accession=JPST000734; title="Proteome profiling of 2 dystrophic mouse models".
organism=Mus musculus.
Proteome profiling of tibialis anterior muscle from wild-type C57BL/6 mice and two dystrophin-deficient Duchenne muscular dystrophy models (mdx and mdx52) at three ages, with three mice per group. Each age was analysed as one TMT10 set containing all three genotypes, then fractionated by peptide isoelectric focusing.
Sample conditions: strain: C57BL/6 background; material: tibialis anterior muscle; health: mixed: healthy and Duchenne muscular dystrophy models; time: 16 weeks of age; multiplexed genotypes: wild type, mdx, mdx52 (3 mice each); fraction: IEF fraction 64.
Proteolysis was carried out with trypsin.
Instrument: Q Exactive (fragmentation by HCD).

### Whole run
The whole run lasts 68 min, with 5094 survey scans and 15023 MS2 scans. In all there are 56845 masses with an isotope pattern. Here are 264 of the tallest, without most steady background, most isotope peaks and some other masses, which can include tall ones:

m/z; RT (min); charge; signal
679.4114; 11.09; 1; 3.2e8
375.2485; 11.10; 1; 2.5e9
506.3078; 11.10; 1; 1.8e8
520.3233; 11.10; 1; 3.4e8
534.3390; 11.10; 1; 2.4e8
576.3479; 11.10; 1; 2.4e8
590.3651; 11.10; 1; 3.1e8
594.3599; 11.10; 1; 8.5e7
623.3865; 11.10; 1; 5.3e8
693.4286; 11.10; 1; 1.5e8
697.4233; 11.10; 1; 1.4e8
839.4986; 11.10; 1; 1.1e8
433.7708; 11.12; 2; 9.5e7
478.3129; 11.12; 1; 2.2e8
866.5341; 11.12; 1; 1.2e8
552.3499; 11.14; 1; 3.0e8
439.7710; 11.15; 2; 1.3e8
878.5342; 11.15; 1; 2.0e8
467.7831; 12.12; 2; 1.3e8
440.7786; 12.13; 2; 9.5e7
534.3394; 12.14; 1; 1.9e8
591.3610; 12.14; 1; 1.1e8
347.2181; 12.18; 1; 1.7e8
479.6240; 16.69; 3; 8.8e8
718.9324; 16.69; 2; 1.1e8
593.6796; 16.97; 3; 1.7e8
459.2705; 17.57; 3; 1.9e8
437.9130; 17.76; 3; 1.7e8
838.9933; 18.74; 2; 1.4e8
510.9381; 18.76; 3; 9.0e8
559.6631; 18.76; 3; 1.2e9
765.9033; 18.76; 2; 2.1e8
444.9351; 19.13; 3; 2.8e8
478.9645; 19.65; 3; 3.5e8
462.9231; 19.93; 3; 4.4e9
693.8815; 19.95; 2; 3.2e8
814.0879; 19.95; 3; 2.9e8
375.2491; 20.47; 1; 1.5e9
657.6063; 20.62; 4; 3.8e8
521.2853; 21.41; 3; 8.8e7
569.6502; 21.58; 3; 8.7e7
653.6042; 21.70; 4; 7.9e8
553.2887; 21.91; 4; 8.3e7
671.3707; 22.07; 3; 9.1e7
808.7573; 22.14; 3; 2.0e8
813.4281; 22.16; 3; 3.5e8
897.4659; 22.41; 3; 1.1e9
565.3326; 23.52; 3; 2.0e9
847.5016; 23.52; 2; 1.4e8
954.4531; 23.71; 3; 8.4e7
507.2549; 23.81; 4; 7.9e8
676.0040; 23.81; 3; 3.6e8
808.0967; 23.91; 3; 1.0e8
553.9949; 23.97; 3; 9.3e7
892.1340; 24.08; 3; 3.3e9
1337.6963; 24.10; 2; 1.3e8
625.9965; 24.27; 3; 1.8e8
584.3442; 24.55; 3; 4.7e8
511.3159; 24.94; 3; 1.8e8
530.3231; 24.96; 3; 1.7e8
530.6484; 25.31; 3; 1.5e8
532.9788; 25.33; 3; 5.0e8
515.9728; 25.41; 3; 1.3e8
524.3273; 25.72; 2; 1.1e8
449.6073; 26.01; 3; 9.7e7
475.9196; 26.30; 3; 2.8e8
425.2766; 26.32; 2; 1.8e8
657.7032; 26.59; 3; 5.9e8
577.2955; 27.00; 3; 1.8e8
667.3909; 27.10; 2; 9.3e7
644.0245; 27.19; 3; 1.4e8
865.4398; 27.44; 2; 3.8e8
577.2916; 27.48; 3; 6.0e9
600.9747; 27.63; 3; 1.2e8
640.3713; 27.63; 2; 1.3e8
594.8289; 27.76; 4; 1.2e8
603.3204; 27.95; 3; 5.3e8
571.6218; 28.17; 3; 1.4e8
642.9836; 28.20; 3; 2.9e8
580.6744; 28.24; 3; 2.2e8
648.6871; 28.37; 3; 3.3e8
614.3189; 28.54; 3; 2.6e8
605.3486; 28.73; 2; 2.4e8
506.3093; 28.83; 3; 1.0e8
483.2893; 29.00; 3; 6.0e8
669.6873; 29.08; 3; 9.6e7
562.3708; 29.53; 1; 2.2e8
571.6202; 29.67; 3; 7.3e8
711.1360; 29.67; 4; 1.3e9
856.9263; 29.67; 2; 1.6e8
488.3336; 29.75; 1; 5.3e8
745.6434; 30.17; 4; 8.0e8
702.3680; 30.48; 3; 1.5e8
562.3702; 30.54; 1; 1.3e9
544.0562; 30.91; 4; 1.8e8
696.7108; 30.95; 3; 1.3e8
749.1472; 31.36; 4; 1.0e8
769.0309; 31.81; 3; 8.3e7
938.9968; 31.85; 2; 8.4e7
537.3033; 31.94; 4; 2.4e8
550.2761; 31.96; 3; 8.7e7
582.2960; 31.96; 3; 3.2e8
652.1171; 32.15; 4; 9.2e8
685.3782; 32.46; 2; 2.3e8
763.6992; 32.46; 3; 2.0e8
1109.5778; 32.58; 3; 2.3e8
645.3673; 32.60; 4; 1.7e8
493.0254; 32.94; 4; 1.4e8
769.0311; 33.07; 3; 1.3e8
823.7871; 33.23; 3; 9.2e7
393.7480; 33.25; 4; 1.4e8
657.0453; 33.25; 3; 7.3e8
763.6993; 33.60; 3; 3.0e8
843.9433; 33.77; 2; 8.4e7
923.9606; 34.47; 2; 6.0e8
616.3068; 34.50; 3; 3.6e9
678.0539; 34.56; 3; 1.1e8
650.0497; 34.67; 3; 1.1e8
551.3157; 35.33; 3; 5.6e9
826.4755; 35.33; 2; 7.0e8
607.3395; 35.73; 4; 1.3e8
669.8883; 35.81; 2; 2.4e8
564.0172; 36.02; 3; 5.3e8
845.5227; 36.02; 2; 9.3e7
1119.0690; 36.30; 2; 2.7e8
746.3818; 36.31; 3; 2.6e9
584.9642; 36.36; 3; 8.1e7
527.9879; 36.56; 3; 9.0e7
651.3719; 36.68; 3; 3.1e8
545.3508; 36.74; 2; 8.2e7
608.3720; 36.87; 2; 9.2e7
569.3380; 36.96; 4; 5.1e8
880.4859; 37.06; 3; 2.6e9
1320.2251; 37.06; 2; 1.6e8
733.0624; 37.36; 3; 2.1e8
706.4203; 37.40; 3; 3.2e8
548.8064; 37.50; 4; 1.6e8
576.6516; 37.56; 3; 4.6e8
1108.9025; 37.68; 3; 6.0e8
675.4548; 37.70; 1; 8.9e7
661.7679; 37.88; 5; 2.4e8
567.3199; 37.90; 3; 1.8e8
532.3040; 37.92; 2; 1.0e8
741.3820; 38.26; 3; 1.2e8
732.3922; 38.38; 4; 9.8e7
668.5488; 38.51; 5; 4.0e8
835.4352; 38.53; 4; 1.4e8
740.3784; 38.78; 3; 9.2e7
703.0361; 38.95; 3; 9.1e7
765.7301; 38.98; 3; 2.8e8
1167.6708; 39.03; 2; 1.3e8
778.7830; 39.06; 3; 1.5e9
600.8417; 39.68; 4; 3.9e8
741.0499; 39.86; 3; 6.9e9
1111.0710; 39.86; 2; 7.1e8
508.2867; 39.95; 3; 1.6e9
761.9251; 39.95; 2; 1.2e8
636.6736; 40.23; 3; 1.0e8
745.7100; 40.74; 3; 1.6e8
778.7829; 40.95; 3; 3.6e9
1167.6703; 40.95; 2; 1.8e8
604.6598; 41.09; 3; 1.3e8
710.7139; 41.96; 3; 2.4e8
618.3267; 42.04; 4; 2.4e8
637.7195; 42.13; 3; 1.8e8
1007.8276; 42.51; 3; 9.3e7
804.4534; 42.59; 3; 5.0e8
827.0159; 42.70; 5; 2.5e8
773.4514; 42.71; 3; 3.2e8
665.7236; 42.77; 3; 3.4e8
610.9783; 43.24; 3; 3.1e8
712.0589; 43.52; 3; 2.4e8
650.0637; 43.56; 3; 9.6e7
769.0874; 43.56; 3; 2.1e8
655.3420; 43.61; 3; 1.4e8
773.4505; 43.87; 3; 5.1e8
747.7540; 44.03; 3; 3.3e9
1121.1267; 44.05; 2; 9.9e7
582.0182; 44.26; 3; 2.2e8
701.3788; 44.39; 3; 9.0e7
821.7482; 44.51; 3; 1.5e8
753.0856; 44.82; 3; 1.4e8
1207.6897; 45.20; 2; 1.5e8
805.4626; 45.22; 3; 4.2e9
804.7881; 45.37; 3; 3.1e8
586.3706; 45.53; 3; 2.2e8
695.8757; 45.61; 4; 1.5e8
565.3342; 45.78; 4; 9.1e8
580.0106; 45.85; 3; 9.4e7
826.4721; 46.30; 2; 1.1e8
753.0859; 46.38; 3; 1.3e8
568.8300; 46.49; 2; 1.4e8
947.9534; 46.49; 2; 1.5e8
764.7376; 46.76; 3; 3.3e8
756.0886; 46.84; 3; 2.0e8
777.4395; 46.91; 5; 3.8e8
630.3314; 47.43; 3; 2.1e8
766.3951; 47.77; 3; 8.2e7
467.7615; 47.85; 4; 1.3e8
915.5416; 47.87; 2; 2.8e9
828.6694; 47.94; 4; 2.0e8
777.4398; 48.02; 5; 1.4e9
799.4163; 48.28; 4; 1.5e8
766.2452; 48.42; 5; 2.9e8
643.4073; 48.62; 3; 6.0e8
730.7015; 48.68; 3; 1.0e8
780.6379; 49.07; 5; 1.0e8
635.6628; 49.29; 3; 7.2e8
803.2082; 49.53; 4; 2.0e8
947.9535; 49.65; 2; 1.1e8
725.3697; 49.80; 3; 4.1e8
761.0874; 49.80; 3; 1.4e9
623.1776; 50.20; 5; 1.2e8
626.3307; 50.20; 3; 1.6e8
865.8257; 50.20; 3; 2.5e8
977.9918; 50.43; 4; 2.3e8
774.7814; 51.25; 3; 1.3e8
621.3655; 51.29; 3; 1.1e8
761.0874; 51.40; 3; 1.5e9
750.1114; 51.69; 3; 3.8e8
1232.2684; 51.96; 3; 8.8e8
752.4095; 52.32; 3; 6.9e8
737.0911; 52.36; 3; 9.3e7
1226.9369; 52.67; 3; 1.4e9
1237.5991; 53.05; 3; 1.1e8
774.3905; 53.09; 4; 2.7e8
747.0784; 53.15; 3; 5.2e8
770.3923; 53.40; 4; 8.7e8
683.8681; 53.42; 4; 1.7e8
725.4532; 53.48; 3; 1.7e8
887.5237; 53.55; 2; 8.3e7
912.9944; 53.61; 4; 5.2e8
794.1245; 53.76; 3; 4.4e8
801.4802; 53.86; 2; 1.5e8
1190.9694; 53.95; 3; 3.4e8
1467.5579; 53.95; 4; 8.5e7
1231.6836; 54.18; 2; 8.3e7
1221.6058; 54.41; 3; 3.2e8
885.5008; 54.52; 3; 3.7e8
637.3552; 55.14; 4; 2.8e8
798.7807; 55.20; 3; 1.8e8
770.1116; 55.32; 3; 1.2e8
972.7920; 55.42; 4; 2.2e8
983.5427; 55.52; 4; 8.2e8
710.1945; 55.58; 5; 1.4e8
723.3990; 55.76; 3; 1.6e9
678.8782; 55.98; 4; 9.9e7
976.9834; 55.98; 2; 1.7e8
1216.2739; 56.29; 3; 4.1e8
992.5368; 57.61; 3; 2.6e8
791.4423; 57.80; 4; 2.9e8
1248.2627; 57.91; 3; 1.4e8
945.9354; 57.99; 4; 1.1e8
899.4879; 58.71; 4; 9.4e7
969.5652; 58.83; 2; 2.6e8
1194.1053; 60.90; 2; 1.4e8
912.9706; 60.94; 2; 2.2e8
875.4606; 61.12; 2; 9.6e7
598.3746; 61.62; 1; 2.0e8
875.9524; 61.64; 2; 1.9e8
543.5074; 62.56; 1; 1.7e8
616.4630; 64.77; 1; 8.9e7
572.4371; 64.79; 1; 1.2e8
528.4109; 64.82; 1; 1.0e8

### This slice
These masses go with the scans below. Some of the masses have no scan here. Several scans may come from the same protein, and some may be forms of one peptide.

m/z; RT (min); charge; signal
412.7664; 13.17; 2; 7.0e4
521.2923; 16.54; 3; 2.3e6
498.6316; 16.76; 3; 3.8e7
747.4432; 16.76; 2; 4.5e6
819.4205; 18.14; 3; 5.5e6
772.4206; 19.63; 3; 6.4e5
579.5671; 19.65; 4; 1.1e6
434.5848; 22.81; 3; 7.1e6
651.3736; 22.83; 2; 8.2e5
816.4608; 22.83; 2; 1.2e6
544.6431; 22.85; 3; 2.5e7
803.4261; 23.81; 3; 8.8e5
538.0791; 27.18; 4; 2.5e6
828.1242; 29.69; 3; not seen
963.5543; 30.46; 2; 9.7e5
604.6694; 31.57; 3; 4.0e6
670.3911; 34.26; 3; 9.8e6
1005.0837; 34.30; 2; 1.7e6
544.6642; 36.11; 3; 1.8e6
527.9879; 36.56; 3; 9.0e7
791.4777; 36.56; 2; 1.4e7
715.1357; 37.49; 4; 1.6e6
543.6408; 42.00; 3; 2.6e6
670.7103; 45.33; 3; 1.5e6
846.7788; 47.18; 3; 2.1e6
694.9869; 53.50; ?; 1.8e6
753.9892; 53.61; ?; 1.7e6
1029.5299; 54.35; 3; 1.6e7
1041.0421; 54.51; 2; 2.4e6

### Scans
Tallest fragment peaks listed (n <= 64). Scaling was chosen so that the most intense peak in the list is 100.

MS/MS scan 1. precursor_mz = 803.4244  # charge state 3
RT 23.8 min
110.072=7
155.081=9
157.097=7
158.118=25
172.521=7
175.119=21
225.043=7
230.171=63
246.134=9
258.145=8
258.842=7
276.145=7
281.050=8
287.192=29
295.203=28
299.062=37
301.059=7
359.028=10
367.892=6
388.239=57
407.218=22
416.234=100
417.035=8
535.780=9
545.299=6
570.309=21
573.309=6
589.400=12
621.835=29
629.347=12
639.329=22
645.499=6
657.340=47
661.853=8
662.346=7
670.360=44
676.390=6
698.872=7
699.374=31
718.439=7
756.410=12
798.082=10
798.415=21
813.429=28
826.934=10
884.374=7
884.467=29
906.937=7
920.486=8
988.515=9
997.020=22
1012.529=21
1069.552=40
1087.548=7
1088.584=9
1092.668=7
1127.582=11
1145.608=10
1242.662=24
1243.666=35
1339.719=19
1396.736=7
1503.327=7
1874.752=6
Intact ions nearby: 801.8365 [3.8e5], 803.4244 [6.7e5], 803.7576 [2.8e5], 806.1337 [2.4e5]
Likeliest peptide: [TMT6plex]-GEPGSVGAQGPPGPSGEEGK[TMT6plex]R - 0.99
Peak assignments:
internal PG 155.08
internal VG 157.10
y1 175.12
intact tag 230.17
b1 287.19
y3 2+ 295.20
a2 388.24
b2 416.23
b4 570.31
y9 2+ 573.31
y3 589.40
y10 2+ 621.84
a5 629.35
b5-H2O 639.33
b5 657.34
y11-NH3 2+ 661.85
y11 2+ 670.36
y12 2+ 698.87
y4 718.44
b6 756.41
y14 2+ 798.42
b7 813.43
y15 2+ 826.93
b8 884.47
y19-NH3 2+ 988.52
y19 2+ 997.02
b9 1012.53
b10 1069.55
y8 1088.58
y9 1145.61
y10 1242.66
y10 13C 1243.67
y11 1339.72
y12 1396.74

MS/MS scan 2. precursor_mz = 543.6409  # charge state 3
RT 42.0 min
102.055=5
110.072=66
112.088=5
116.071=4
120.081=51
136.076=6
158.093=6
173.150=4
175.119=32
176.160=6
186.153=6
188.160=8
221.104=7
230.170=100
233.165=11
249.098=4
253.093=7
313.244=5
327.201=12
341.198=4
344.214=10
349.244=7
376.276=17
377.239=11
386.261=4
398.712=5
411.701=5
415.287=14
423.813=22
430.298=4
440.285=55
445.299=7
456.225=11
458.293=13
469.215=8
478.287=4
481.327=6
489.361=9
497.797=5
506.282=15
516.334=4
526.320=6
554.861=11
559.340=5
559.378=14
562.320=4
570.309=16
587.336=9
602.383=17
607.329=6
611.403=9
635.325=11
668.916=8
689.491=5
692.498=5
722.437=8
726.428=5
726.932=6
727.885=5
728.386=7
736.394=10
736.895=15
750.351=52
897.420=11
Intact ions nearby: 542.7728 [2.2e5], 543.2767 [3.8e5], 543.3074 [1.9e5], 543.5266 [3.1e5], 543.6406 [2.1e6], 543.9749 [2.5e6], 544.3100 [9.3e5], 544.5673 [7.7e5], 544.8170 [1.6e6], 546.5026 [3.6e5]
Likeliest peptide: [TMT6plex]-FEEDFISK[TMT6plex]R - 0.99
Peak assignments:
E immonium 102.06
R-NH3 immonium 112.09
F immonium 120.08
y1-NH3 158.09
y1 175.12
intact tag 230.17
a1 349.24
b1 377.24
y5 2+ 440.29
a2 478.29
y6 2+ 497.80
b2 506.28
y7 2+ 562.32
y3-NH3 602.38
a3 607.33
b3 635.33
b4 750.35
b5 897.42

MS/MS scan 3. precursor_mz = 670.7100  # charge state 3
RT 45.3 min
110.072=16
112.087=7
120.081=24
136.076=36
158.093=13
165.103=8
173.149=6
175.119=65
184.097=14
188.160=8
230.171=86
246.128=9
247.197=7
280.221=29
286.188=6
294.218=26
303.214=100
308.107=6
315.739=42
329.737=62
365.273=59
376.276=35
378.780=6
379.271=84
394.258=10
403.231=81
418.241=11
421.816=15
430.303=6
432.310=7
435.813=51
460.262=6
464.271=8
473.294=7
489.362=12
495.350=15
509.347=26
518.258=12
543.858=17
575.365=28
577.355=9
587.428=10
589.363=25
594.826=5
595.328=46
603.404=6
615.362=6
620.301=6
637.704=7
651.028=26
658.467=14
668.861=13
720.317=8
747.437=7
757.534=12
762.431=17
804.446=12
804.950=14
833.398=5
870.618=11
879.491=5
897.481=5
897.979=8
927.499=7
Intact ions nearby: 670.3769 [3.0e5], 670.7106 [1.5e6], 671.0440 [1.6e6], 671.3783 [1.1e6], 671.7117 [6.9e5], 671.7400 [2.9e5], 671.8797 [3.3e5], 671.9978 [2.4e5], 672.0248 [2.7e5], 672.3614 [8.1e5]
Likeliest peptide: [TMT6plex]-K[TMT6plex]AVLFC[Carbamidomethyl]LSDDK[Succinyl]R - 0.80
Peak assignments:
R-NH3 immonium 112.09
F immonium 120.08
y1-NH3 158.09
y1 175.12
intact tag 230.17
b1 2+ 294.22
internal FC[Carbamidomethyl] 308.11
b2 2+ 329.74
b3 2+ 379.27
y2 403.23
b4 2+ 435.81
b5 2+ 509.35
y3 518.26
b1 587.43
b6 2+ 589.36
b2 658.47
y5 720.32
b3 757.53
b10 2+ 804.45
b10 2+ 13C 804.95
y6 833.40
b4 870.62

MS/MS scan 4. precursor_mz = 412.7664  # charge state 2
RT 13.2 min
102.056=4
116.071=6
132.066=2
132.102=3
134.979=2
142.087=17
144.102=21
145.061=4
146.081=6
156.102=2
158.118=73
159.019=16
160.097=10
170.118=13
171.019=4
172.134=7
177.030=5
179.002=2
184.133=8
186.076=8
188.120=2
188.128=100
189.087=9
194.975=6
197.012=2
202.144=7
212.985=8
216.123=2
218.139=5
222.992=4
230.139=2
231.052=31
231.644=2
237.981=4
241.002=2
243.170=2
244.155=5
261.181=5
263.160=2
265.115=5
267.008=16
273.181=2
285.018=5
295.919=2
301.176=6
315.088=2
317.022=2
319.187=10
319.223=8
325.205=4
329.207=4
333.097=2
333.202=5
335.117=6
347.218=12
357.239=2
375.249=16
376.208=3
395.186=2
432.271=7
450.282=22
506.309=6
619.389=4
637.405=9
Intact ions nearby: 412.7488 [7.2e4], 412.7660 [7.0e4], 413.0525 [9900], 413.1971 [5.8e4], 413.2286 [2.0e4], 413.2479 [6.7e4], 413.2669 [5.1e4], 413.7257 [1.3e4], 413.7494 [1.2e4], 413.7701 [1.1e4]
Likeliest peptide: none found

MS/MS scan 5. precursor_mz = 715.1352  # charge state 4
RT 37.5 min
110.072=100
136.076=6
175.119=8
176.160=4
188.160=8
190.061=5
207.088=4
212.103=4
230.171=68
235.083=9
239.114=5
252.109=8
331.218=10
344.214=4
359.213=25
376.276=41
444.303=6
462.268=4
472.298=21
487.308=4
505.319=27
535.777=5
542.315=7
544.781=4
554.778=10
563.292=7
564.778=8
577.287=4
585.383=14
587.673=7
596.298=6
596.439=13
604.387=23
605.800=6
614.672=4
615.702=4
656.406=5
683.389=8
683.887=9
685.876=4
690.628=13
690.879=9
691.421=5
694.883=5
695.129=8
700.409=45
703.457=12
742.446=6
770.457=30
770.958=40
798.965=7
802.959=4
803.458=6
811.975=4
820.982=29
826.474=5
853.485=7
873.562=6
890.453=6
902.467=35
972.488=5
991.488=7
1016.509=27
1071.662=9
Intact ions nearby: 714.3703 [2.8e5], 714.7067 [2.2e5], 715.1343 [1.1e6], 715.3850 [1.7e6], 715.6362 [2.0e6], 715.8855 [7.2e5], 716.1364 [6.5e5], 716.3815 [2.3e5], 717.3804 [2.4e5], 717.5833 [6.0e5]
Likeliest peptide: [TMT6plex]-ELLDSDNHTGTAM[Oxidation]RPTGIVVEK[TMT6plex] - 0.99
Peak assignments:
H immonium 110.07
intact tag 230.17
internal HT 239.11
internal NH 252.11
a1 331.22
b1 359.21
y1 376.28
a2 444.30
b2 472.30
y2-H2O 487.31
y2 505.32
b8 2+ 577.29
b3 585.38
b14 3+ 596.30
y3 604.39
y15 3+ 614.67
b4 700.41
y4 703.46
y6 873.56
b6 902.47
b7 1016.51
y8 1071.66

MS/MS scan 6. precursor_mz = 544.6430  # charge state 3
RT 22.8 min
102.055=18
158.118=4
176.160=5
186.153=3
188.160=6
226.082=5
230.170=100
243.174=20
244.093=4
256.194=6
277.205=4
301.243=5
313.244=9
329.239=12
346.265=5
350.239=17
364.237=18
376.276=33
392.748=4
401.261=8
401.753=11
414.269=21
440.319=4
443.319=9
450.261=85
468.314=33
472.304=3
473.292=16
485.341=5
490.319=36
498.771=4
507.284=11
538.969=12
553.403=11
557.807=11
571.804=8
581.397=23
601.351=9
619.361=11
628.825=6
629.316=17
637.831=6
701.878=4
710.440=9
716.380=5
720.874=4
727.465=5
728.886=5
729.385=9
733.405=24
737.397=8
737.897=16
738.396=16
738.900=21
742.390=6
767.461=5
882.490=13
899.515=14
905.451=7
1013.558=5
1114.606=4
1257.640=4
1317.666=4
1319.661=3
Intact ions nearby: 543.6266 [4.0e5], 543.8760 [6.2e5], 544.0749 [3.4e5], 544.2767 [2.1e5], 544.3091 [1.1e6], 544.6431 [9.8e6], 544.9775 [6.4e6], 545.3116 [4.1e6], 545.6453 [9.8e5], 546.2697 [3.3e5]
Likeliest peptide: [TMT6plex]-VRIEGDNENK[TMT6plex] - 0.99
Peak assignments:
E immonium 102.06
internal NE-H2O 226.08
intact tag 230.17
b2 2+ 243.17
internal NE 244.09
a1 301.24
b1 329.24
b4 2+ 364.24
y1 376.28
b5 2+ 392.75
b6 2+ 450.26
b2-NH3 468.31
y2-NH3 473.29
b2 485.34
y2 490.32
b7-NH3 2+ 498.77
b7 2+ 507.28
precursor-NH3 3+ 538.97
b8 2+ 571.80
b3-NH3 581.40
y3-H2O 601.35
y3 619.36
b9 2+ 628.83
b4-NH3 710.44
y4-NH3 716.38
b4 727.47
y4 733.41
b5-NH3 767.46
b6-NH3 882.49
b6 899.52
y6 905.45
b7 1013.56

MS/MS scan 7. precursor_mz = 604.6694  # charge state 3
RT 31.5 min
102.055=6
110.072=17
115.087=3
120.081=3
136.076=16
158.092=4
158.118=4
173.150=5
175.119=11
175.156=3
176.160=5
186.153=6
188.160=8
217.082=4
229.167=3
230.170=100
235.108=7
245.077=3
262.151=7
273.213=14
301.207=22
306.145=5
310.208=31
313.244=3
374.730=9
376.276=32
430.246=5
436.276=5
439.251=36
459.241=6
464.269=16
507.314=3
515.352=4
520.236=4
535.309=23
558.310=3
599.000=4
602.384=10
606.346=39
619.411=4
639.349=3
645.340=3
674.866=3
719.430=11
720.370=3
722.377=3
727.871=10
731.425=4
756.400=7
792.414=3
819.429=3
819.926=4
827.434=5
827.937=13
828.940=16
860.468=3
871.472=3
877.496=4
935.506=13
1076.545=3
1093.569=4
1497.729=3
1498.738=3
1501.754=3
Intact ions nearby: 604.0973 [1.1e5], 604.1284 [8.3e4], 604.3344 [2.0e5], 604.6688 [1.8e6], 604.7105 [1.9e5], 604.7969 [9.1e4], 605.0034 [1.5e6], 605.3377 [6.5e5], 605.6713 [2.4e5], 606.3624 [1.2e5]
Likeliest peptide: [TMT6plex]-AYAALTDEESRK[TMT6plex] - 0.99
Peak assignments:
E immonium 102.06
Y immonium 136.08
internal TD 217.08
intact tag 230.17
internal YA 235.11
internal DE 245.08
a1 273.21
b1 301.21
internal YAA 306.15
y3 2+ 310.21
y4 2+ 374.73
y1 376.28
y5-H2O 2+ 430.25
a2 436.28
y5 2+ 439.25
b2 464.27
a3 507.31
y2-NH3 515.35
b3 535.31
y3-NH3 602.38
b4 606.35
y3 619.41
y9 2+ 639.35
y10 2+ 674.87
b5 719.43
y4-NH3 731.43
y11 2+ 756.40
y5-NH3 860.47
y5 877.50
b7 935.51
y7-NH3 1076.55
y7 1093.57

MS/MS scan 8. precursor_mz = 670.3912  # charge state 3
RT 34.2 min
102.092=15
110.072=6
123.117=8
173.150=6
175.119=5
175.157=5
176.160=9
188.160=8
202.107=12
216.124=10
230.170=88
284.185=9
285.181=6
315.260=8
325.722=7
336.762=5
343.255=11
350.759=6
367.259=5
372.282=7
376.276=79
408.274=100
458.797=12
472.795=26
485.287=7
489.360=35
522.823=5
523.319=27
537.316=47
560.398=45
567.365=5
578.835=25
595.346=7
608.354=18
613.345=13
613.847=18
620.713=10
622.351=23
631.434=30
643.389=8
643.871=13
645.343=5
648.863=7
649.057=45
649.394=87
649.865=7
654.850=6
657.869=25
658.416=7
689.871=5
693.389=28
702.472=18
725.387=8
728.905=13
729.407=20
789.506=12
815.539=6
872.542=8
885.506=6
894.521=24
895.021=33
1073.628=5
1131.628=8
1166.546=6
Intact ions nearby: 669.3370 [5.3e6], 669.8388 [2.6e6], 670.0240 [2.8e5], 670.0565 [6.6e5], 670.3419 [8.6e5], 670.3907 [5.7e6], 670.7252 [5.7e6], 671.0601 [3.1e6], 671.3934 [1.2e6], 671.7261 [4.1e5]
Likeliest peptide: [TMT6plex]-LK[TMT6plex]DEEM[Oxidation]SAAAIK[TMT6plex] - 0.99
Peak assignments:
intact tag 230.17
a1 315.26
b1 343.26
b2 2+ 350.76
y1 376.28
b3 2+ 408.27
b4 2+ 472.80
y2 489.36
b5 2+ 537.32
y3 560.40
y4 631.43
b7-H2O 2+ 645.34
precursor-CH4SO 3+ 649.06
precursor-CH4SO 3+ 13C 649.39
b8 2+ 689.87
y5 702.47
b9 2+ 725.39
y6 789.51
b3 815.54
y7-CH4SO 872.54
b5 1073.63

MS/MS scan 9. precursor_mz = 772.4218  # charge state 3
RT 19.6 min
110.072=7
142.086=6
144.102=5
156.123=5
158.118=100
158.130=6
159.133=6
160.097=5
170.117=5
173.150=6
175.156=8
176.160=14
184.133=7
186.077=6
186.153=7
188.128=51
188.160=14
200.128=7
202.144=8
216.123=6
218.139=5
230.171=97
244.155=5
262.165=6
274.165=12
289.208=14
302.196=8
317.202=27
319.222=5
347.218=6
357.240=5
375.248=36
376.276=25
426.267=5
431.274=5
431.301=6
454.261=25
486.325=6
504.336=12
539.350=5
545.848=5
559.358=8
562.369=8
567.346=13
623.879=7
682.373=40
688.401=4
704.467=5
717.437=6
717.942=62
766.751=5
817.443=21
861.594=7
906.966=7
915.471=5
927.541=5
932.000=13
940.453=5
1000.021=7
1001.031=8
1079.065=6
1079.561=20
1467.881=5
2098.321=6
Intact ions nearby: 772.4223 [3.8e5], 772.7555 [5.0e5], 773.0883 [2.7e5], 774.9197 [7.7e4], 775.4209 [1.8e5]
Likeliest peptide: [TMT6plex]-SHLDEEEEQQK[TMT6plex]QK[TMT6plex] - 0.99
Peak assignments:
H immonium 110.07
intact tag 230.17
y2-NH3 2+ 244.16
a1 289.21
b1 317.20
y1 376.28
a2 426.27
y3 2+ 431.30
b2 454.26
y2-H2O 486.33
y2 504.34
a3 539.35
y5 2+ 559.36
b3 567.35
y6 2+ 623.88
b4 682.37
y7 2+ 688.40
precursor-NH3 3+ 766.75
y9 2+ 817.44
y3 861.59
b6 940.45
y12 2+ 1000.02

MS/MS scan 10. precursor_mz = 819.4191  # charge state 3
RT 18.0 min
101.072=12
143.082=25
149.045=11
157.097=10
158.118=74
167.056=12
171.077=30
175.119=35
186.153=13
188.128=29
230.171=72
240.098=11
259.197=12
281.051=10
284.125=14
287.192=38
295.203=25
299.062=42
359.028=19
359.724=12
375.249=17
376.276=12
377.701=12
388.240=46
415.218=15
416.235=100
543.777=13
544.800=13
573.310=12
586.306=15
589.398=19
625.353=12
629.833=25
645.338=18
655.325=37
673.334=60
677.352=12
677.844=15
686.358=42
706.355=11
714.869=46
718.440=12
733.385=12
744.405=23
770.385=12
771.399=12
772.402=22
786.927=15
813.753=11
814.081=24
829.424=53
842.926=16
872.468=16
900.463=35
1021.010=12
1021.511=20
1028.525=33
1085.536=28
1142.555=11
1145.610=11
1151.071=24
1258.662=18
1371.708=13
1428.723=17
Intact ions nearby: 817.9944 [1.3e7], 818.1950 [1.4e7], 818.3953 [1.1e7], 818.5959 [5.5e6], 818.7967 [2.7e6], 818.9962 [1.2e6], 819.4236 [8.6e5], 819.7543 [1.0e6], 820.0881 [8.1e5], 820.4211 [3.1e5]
Compared with scan 1, the neutral mass is about 47.98 Da heavier. Shared peaks include that scan's b1, b2, y1, y3, y3 2+, y4, y9 and y9 2+. Shifted by that mass, divided by the ion's charge: scan 1's y19 2+ to 1021.01.
Likeliest peptide: [TMT6plex]-GEP[Oxidation]GSVGAQGP[Oxidation]P[Oxidation]GPSGEEGK[TMT6plex]R - 0.75
Peak assignments:
Q immonium 101.07
internal P[Oxidation]G-CO 143.08
internal VG 157.10
internal P[Oxidation]G 171.08
y1 175.12
intact tag 230.17
a1 259.20
internal GP[Oxidation]P[Oxidation] 284.13
b1 287.19
y3 2+ 295.20
y4 2+ 359.72
a2 388.24
b2 416.24
y8 2+ 544.80
y9 2+ 573.31
b4 586.31
y3 589.40
y10 2+ 629.83
a5 645.34
b5-H2O 655.33
b5 673.33
y11-H2O 2+ 677.35
y11-NH3 2+ 677.84
y11 2+ 686.36
y12-NH3 2+ 706.36
y12 2+ 714.87
y4 718.44
a6 744.41
y13-NH3 2+ 770.39
b6 772.40
b7 829.42
y15 2+ 842.93
a8 872.47
b8 900.46
y19 2+ 1021.01
y19 2+ 13C 1021.51
b9 1028.53
b10 1085.54
y9 1145.61
y10 1258.66
y11 1371.71
y12 1428.72

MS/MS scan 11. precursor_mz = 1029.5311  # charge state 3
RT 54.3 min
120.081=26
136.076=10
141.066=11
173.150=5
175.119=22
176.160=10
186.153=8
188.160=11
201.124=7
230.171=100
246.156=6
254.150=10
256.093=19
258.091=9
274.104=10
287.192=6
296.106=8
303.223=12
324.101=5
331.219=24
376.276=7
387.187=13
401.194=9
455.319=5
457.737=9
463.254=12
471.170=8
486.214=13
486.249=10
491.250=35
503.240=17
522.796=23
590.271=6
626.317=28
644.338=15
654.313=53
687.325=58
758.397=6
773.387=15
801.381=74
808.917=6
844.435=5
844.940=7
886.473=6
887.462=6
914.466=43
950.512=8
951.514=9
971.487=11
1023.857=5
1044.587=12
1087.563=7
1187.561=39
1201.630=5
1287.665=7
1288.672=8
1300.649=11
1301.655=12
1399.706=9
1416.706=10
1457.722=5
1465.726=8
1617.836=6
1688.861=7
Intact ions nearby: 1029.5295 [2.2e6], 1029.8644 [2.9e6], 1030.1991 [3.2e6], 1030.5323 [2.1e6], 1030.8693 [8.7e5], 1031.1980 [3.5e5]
Likeliest peptide: [TMT6plex]-TC[Carbamidomethyl]YFIGTDIVATVENEK[TMT6plex]PSPC[Carbamidomethyl]AR - 0.99
Peak assignments:
F immonium 120.08
Y immonium 136.08
y1 175.12
internal TV 201.12
intact tag 230.17
y2 246.16
internal GTD-H2O 256.09
internal PC[Carbamidomethyl] 258.09
internal GTD 274.10
internal C[Carbamidomethyl]Y-CO 296.11
a1 303.22
internal C[Carbamidomethyl]Y 324.10
b1 331.22
internal IGTD 387.19
internal K[TMT6plex]P 455.32
a2 463.25
internal C[Carbamidomethyl]YF 471.17
y4-NH3 486.21
b2 491.25
y4 503.24
y7 2+ 522.80
y5 590.27
a3 626.32
y9 2+ 644.34
b3 654.31
y6 687.33
y11 2+ 758.40
a4 773.39
b4 801.38
y12 2+ 808.92
y13 2+ 844.44
y13 2+ 13C 844.94
a5 886.47
b5 914.47
y15 2+ 950.51
b6 971.49
precursor-NH3 3+ 1023.86
y7 1044.59
b8 1187.56
y9 1287.67
y9 13C 1288.67
b9 1300.65
b9 13C 1301.66
b10 1399.71
y10 1416.71

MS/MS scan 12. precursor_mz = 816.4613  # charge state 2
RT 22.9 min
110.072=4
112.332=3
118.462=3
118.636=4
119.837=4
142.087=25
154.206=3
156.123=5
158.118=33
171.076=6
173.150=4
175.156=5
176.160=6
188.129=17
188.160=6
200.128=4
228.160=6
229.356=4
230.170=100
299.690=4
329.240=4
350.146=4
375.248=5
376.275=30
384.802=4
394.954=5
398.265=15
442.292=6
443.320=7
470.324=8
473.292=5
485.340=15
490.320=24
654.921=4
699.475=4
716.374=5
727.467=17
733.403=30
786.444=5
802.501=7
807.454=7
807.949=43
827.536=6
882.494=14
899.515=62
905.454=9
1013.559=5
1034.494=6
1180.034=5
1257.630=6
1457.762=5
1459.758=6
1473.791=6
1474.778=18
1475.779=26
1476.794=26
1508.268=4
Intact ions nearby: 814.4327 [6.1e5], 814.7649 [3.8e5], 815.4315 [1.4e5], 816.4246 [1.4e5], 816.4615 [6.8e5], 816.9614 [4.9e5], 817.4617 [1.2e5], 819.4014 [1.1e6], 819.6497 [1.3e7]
The same neutral mass as scan 6, in a different charge state and at about the same time. The peaks in common include scan 6's b2, b4, b6, b7, y1, y2, y4 and y6.
Likeliest peptide: [TMT6plex]-VRIEGDNENK[TMT6plex] - 0.99
Peak assignments:
intact tag 230.17
b1 329.24
y1 376.28
y2-NH3 473.29
b2 485.34
y2 490.32
a4 699.48
y4-NH3 716.37
b4 727.47
y4 733.40
precursor-H2O 2+ 807.45
precursor-NH3 2+ 807.95
b6-NH3 882.49
b6 899.52
y6 905.45
b7 1013.56
y7 1034.49

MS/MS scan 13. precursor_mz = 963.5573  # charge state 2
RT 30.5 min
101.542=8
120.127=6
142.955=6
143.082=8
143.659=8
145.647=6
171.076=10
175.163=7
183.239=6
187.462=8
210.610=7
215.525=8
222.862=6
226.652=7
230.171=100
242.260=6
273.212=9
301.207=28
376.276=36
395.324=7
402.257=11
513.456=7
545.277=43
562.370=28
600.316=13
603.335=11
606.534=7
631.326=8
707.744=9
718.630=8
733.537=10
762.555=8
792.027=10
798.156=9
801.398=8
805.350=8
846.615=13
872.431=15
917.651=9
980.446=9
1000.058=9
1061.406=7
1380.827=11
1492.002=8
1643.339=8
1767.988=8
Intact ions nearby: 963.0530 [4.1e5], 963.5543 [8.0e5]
Likeliest peptide: [TMT6plex]-AEDGENYAIK[TMT6plex]K[TMT6plex] isolated at M+1 - 0.99
Peak assignments:
intact tag 230.17
a1 273.21
b1 301.21
y1 376.28
a2 402.26
b3 545.28
y2 733.54
y3 846.62
y4 917.65
y8 1380.83

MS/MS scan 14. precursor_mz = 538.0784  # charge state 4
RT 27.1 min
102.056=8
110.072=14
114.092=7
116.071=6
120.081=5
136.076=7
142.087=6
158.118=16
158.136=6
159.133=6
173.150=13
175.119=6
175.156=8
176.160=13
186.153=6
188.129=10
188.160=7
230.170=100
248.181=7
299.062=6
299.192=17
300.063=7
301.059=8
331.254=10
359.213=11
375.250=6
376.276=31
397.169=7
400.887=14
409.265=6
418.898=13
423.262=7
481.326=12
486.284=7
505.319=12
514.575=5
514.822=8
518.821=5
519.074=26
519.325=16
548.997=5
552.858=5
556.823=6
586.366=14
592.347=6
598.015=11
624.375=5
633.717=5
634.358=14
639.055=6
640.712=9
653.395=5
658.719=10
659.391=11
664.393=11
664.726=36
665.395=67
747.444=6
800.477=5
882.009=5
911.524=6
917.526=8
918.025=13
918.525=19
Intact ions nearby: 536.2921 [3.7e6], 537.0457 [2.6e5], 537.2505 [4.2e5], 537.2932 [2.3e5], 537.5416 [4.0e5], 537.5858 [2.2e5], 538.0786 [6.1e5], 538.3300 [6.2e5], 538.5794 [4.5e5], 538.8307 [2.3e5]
Likeliest peptide: [TMT6plex]-EK[TMT6plex]EAEK[TMT6plex]LEEK[TMT6plex] - 0.90
Peak assignments:
E immonium 102.06
intact tag 230.17
b1 359.21
y1 376.28
b3 2+ 423.26
y2 505.32
b8 3+ 549.00
y5 2+ 552.86
y3 634.36
y4 747.44

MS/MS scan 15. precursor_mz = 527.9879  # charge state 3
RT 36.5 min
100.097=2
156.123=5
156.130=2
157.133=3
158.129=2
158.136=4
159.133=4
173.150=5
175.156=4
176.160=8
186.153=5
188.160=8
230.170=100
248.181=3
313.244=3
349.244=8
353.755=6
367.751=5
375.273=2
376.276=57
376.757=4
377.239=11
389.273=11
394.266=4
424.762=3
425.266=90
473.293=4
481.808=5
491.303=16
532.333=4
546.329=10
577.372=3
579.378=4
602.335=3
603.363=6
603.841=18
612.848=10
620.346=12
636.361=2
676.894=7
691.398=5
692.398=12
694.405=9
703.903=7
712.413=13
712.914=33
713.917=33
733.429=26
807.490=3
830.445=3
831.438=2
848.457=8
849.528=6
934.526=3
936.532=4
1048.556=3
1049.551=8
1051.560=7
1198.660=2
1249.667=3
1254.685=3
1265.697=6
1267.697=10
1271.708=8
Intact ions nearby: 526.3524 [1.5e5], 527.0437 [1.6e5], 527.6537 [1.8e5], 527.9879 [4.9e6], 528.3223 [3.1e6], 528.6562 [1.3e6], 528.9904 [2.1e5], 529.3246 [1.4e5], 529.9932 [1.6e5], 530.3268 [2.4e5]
Likeliest peptide: [TMT6plex]-FK[TMT6plex]DLEDK[TMT6plex] - 0.99
Peak assignments:
intact tag 230.17
a1 349.24
b2 2+ 367.75
y1 376.28
b1 377.24
b3 2+ 425.27
y2-H2O 473.29
b4 2+ 481.81
y2 491.30
b5 2+ 546.33
y3-H2O 602.34
y6 2+ 603.36
b6 2+ 603.84
y3 620.35
y4 733.43
y5-H2O 830.45
y5-NH3 831.44
y5 848.46
b3 849.53

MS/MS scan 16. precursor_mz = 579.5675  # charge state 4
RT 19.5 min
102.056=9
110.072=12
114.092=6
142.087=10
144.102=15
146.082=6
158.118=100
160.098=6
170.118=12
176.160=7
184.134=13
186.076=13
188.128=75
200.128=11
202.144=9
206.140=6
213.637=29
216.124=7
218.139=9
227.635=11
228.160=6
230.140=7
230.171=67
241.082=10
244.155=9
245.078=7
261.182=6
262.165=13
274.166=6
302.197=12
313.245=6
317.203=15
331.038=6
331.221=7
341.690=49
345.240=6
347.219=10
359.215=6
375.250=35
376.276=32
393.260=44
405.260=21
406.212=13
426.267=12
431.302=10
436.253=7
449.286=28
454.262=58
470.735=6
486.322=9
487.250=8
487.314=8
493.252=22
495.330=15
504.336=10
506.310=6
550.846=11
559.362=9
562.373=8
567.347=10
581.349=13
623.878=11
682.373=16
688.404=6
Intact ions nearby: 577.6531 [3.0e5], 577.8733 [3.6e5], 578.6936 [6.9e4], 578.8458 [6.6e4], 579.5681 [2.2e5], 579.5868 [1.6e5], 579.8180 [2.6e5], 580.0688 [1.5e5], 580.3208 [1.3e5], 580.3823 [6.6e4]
The same neutral mass as scan 9, in a different charge state and at about the same time. The peaks in common include scan 9's b3, b4, y1, y2, y3 2+, y5 2+, y6 2+ and y7 2+.
Likeliest peptide: [TMT6plex]-SHLDEEEEQQK[TMT6plex]QK[TMT6plex] - 0.99
Peak assignments:
E immonium 102.06
H immonium 110.07
b2 2+ 227.64
intact tag 230.17
y2-NH3 2+ 244.16
b1 317.20
b4 2+ 341.69
y1 376.28
b5 2+ 406.21
a2 426.27
y3 2+ 431.30
b2-H2O 436.25
b2 454.26
b6 2+ 470.74
y2-H2O 486.32
y2-NH3 487.31
y4 2+ 495.33
y2 504.34
y5-NH3 2+ 550.85
y5 2+ 559.36
b3 567.35
y6 2+ 623.88
b4 682.37
y7 2+ 688.40

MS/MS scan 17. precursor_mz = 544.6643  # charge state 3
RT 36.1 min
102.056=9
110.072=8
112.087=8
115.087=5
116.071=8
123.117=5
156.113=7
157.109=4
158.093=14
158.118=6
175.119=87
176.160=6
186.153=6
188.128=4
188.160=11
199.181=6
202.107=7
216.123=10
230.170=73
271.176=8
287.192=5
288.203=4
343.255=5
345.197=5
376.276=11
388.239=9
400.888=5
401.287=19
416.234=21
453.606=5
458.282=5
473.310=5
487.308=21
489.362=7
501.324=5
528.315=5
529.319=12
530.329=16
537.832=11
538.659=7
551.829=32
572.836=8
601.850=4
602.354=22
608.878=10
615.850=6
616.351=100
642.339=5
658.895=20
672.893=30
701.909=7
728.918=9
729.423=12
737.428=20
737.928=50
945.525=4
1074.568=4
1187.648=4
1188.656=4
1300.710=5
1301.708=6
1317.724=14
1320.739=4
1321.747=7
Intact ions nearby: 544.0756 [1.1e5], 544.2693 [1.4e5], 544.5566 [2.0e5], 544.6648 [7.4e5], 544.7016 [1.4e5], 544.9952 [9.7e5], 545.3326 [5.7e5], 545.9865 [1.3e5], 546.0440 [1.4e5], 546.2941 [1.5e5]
Likeliest peptide: [TMT6plex]-GELSK[TMT6plex]EELIR - 0.99
Peak assignments:
E immonium 102.06
R-NH3 immonium 112.09
y1-H2O 157.11
y1-NH3 158.09
y1 175.12
intact tag 230.17
y2-NH3 271.18
b1 287.19
y2 288.20
a2 388.24
y3 401.29
b2 416.23
b5 2+ 487.31
a3 501.32
b3 529.32
y4 530.33
precursor-H2O 3+ 538.66
b6 2+ 551.83
y8 2+ 608.88
b4 616.35
y5-NH3 642.34
b8 2+ 672.89

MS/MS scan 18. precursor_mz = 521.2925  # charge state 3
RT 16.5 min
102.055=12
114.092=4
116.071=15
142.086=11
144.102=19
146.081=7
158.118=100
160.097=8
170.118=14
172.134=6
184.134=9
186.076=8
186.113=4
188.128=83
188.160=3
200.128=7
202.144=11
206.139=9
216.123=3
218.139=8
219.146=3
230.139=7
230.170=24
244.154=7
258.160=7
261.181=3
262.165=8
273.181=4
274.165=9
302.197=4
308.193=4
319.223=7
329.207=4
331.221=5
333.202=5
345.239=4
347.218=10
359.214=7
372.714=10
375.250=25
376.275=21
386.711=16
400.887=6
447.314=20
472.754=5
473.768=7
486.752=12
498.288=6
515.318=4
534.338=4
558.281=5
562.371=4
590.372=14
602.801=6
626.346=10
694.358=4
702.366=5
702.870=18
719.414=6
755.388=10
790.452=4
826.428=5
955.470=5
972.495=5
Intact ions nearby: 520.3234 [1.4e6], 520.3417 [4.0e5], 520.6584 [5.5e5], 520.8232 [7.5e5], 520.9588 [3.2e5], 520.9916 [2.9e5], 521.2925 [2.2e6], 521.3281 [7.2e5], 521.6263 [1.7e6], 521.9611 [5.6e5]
Likeliest peptide: [TMT6plex]-ERQEAEE[Methyl]AK[TMT6plex] - 0.90
Peak assignments:
E immonium 102.06
intact tag 230.17
b2 2+ 258.16
a1 331.22
b1 359.21
y1 376.28
b4 2+ 386.71
y2 447.31
b6 2+ 486.75
b2-NH3 498.29
b2 515.32
b7 2+ 558.28
y3 590.37
b3-NH3 626.35
y4 719.41
b4-NH3 755.39
y5 790.45
b5-NH3 826.43
b6-NH3 955.47
b6 972.50

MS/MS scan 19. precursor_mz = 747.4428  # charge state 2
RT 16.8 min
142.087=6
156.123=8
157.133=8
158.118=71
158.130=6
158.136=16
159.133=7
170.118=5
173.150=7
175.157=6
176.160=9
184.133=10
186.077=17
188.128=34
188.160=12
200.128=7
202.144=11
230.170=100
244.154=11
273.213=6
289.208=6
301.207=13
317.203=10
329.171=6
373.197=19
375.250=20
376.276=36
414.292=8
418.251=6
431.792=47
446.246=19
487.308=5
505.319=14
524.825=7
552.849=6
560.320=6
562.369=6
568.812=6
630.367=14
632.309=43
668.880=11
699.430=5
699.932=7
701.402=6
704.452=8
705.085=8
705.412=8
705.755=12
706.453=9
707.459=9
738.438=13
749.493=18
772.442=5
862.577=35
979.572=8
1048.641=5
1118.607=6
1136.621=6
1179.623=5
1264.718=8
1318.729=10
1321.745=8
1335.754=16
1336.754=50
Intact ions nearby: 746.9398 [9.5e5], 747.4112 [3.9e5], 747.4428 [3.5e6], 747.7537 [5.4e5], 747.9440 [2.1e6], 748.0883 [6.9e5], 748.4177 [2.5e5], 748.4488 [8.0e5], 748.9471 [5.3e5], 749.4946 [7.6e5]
Likeliest peptide: [TMT6plex]-SEADK[TMT6plex]EK[TMT6plex] - 0.98
Peak assignments:
intact tag 230.17
a1 289.21
b1 317.20
y1 376.28
a2 418.25
b2 446.25
y2-H2O 487.31
y2 505.32
y5 2+ 524.83
b4 632.31
precursor-H2O 2+ 738.44
y3 862.58
y5 1048.64
b6 1118.61

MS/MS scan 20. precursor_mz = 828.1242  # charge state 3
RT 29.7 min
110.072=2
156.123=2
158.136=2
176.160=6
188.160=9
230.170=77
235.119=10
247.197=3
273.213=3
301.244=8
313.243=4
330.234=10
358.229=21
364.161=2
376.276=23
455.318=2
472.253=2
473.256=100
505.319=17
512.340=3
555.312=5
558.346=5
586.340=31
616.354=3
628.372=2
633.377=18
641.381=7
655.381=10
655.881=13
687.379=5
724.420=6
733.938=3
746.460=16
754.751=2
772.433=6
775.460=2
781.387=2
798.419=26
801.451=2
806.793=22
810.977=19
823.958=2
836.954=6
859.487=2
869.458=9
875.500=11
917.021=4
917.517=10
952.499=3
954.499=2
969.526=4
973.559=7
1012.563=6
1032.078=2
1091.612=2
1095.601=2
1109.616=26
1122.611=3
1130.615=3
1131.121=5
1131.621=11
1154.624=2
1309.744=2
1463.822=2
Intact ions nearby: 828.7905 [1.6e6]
Likeliest peptide: [TMT6plex]-QDLPDAM[Oxidation]K[TMT6plex]PHEIQEK[TMT6plex] - 0.99
Peak assignments:
H immonium 110.07
intact tag 230.17
internal PH 235.12
a1 330.23
b1 358.23
internal PHE 364.16
y1 376.28
internal K[TMT6plex]P 455.32
b2 473.26
y2 505.32
y7 2+ 555.31
a3 558.35
b3 586.34
y3-NH3 616.35
y3 633.38
b8 2+ 687.38
y8 2+ 733.94
y4 746.46
b5-NH3 781.39
b5 798.42
precursor-CH4SO 3+ 806.79
b6 869.46
y5 875.50
b7-CH4SO 952.50
y6 1012.56
y7-H2O 1091.61
y7 1109.62
b8-CH4SO 1309.74

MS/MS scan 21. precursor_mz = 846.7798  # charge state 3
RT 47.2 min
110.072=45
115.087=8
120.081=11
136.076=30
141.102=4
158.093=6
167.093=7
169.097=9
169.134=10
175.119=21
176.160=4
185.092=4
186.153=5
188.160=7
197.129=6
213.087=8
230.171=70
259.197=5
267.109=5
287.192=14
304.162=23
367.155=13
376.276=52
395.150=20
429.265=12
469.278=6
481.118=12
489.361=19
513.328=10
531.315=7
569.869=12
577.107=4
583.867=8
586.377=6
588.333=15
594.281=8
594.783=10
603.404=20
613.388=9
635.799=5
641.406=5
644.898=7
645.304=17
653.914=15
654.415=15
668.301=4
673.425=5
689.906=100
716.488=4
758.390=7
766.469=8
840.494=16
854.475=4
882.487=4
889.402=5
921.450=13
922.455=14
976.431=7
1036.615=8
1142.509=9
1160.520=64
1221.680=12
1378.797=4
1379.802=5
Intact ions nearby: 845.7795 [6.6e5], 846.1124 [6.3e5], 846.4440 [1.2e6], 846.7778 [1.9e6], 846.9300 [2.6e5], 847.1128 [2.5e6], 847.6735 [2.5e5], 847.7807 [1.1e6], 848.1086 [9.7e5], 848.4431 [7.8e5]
Likeliest peptide: [TMT6plex]-GPFGLRPVLPDPSSGGPSASEER - 0.99
Peak assignments:
F immonium 120.08
y1-NH3 158.09
y1 175.12
intact tag 230.17
a1 259.20
b1 287.19
y2 304.16
b6 2+ 429.27
b7-NH3 2+ 469.28
b3 531.32
b9 2+ 583.87
b4 588.33
b11 2+ 689.91
b6-NH3 840.49
b16 2+ 882.49
y9 889.40
y10 976.43
b8-NH3 1036.62
y12-H2O 1142.51
y12 1160.52
b11 1378.80
b11 13C 1379.80

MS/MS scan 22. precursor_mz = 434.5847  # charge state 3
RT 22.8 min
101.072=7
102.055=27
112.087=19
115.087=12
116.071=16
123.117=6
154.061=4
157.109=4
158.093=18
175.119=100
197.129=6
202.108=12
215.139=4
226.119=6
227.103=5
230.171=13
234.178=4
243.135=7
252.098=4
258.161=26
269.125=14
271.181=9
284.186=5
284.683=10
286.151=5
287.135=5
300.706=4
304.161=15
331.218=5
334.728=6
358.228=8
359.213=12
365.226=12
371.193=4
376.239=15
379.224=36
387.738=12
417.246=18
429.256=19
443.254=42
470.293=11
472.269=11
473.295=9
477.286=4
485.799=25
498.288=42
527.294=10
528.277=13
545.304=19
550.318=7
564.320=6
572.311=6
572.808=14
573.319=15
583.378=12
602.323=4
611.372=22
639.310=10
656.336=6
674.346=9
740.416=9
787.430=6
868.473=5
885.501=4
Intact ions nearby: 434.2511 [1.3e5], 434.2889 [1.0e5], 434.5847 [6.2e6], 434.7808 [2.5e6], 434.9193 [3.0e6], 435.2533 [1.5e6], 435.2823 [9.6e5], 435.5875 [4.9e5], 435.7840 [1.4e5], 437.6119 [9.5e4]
Likeliest peptide: [TMT6plex]-ERLEQLER - 0.99
Peak assignments:
Q immonium 101.07
E immonium 102.06
R-NH3 immonium 112.09
y1-H2O 157.11
y1-NH3 158.09
y1 175.12
internal LE-CO 215.14
intact tag 230.17
internal LE 243.14
b2 2+ 258.16
y2-H2O 286.15
y2-NH3 287.14
y2 304.16
a1 331.22
b1 359.21
internal LEQ 371.19
b4 2+ 379.22
y3 417.25
b5 2+ 443.25
y7 2+ 472.27
b2-NH3 498.29
y4-H2O 527.29
y4-NH3 528.28
y4 545.30
b7 2+ 564.32
b3-NH3 611.37
y5-H2O 656.34
y5 674.35
b4-NH3 740.42
y6 787.43
b5-NH3 868.47
b5 885.50

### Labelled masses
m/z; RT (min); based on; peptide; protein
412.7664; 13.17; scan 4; no label; -
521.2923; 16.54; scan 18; [TMT6plex]-ERQEAEE[Methyl]AK[TMT6plex]; Msn
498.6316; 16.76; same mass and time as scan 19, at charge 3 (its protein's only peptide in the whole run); [TMT6plex]-SEADK[TMT6plex]EK[TMT6plex]; Retreg1 (rests on one peptide)
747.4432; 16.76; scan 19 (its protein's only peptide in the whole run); [TMT6plex]-SEADK[TMT6plex]EK[TMT6plex]; Retreg1 (rests on one peptide)
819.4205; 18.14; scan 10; [TMT6plex]-GEP[Oxidation]GSVGAQGP[Oxidation]P[Oxidation]GPSGEEGK[TMT6plex]R (uncertain); Col1a2, if the peptide is right
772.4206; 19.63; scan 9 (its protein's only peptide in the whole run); [TMT6plex]-SHLDEEEEQQK[TMT6plex]QK[TMT6plex]; Pdcl (rests on one peptide)
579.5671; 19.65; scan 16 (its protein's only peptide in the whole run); [TMT6plex]-SHLDEEEEQQK[TMT6plex]QK[TMT6plex]; Pdcl (rests on one peptide)
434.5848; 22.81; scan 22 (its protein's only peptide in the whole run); [TMT6plex]-ERLEQLER; Enah (rests on one peptide)
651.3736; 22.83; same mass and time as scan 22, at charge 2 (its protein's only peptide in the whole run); [TMT6plex]-ERLEQLER; Enah (rests on one peptide)
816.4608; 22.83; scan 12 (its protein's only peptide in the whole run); [TMT6plex]-VRIEGDNENK[TMT6plex]; Fxr1 (rests on one peptide)
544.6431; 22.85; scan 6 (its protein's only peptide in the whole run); [TMT6plex]-VRIEGDNENK[TMT6plex]; Fxr1 (rests on one peptide)
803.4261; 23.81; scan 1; [TMT6plex]-GEPGSVGAQGPPGPSGEEGK[TMT6plex]R; Col1a2
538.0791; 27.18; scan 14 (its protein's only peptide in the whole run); [TMT6plex]-EK[TMT6plex]EAEK[TMT6plex]LEEK[TMT6plex]; Uncharacterized protein C4orf54 homolog (E0CYV9) (rests on one peptide)
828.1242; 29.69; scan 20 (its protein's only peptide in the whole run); [TMT6plex]-QDLPDAM[Oxidation]K[TMT6plex]PHEIQEK[TMT6plex]; Arf6 (rests on one peptide)
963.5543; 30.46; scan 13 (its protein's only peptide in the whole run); [TMT6plex]-AEDGENYAIK[TMT6plex]K[TMT6plex] isolated at M+1; Tbca (rests on one peptide)
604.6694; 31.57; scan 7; [TMT6plex]-AYAALTDEESRK[TMT6plex]; Sec63
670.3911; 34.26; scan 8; [TMT6plex]-LK[TMT6plex]DEEM[Oxidation]SAAAIK[TMT6plex]; Rock2
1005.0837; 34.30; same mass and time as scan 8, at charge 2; [TMT6plex]-LK[TMT6plex]DEEM[Oxidation]SAAAIK[TMT6plex]; Rock2
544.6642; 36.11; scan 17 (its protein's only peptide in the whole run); [TMT6plex]-GELSK[TMT6plex]EELIR; Srpra (rests on one peptide)
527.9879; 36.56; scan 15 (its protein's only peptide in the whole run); [TMT6plex]-FK[TMT6plex]DLEDK[TMT6plex]; Usp14 (rests on one peptide)
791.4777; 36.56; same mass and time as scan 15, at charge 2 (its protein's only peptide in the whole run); [TMT6plex]-FK[TMT6plex]DLEDK[TMT6plex]; Usp14 (rests on one peptide)
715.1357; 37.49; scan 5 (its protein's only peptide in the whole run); [TMT6plex]-ELLDSDNHTGTAM[Oxidation]RPTGIVVEK[TMT6plex]; Fnip1 (rests on one peptide)
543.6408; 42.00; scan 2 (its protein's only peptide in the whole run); [TMT6plex]-FEEDFISK[TMT6plex]R; Snx18 (rests on one peptide)
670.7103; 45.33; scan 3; [TMT6plex]-K[TMT6plex]AVLFC[Carbamidomethyl]LSDDK[Succinyl]R (uncertain); Cfl2, if the peptide is right
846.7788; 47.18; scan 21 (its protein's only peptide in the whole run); [TMT6plex]-GPFGLRPVLPDPSSGGPSASEER; Dok7 (rests on one peptide)
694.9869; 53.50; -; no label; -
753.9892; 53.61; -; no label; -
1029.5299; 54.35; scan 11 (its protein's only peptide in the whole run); [TMT6plex]-TC[Carbamidomethyl]YFIGTDIVATVENEK[TMT6plex]PSPC[Carbamidomethyl]AR; Cacna1s (rests on one peptide)
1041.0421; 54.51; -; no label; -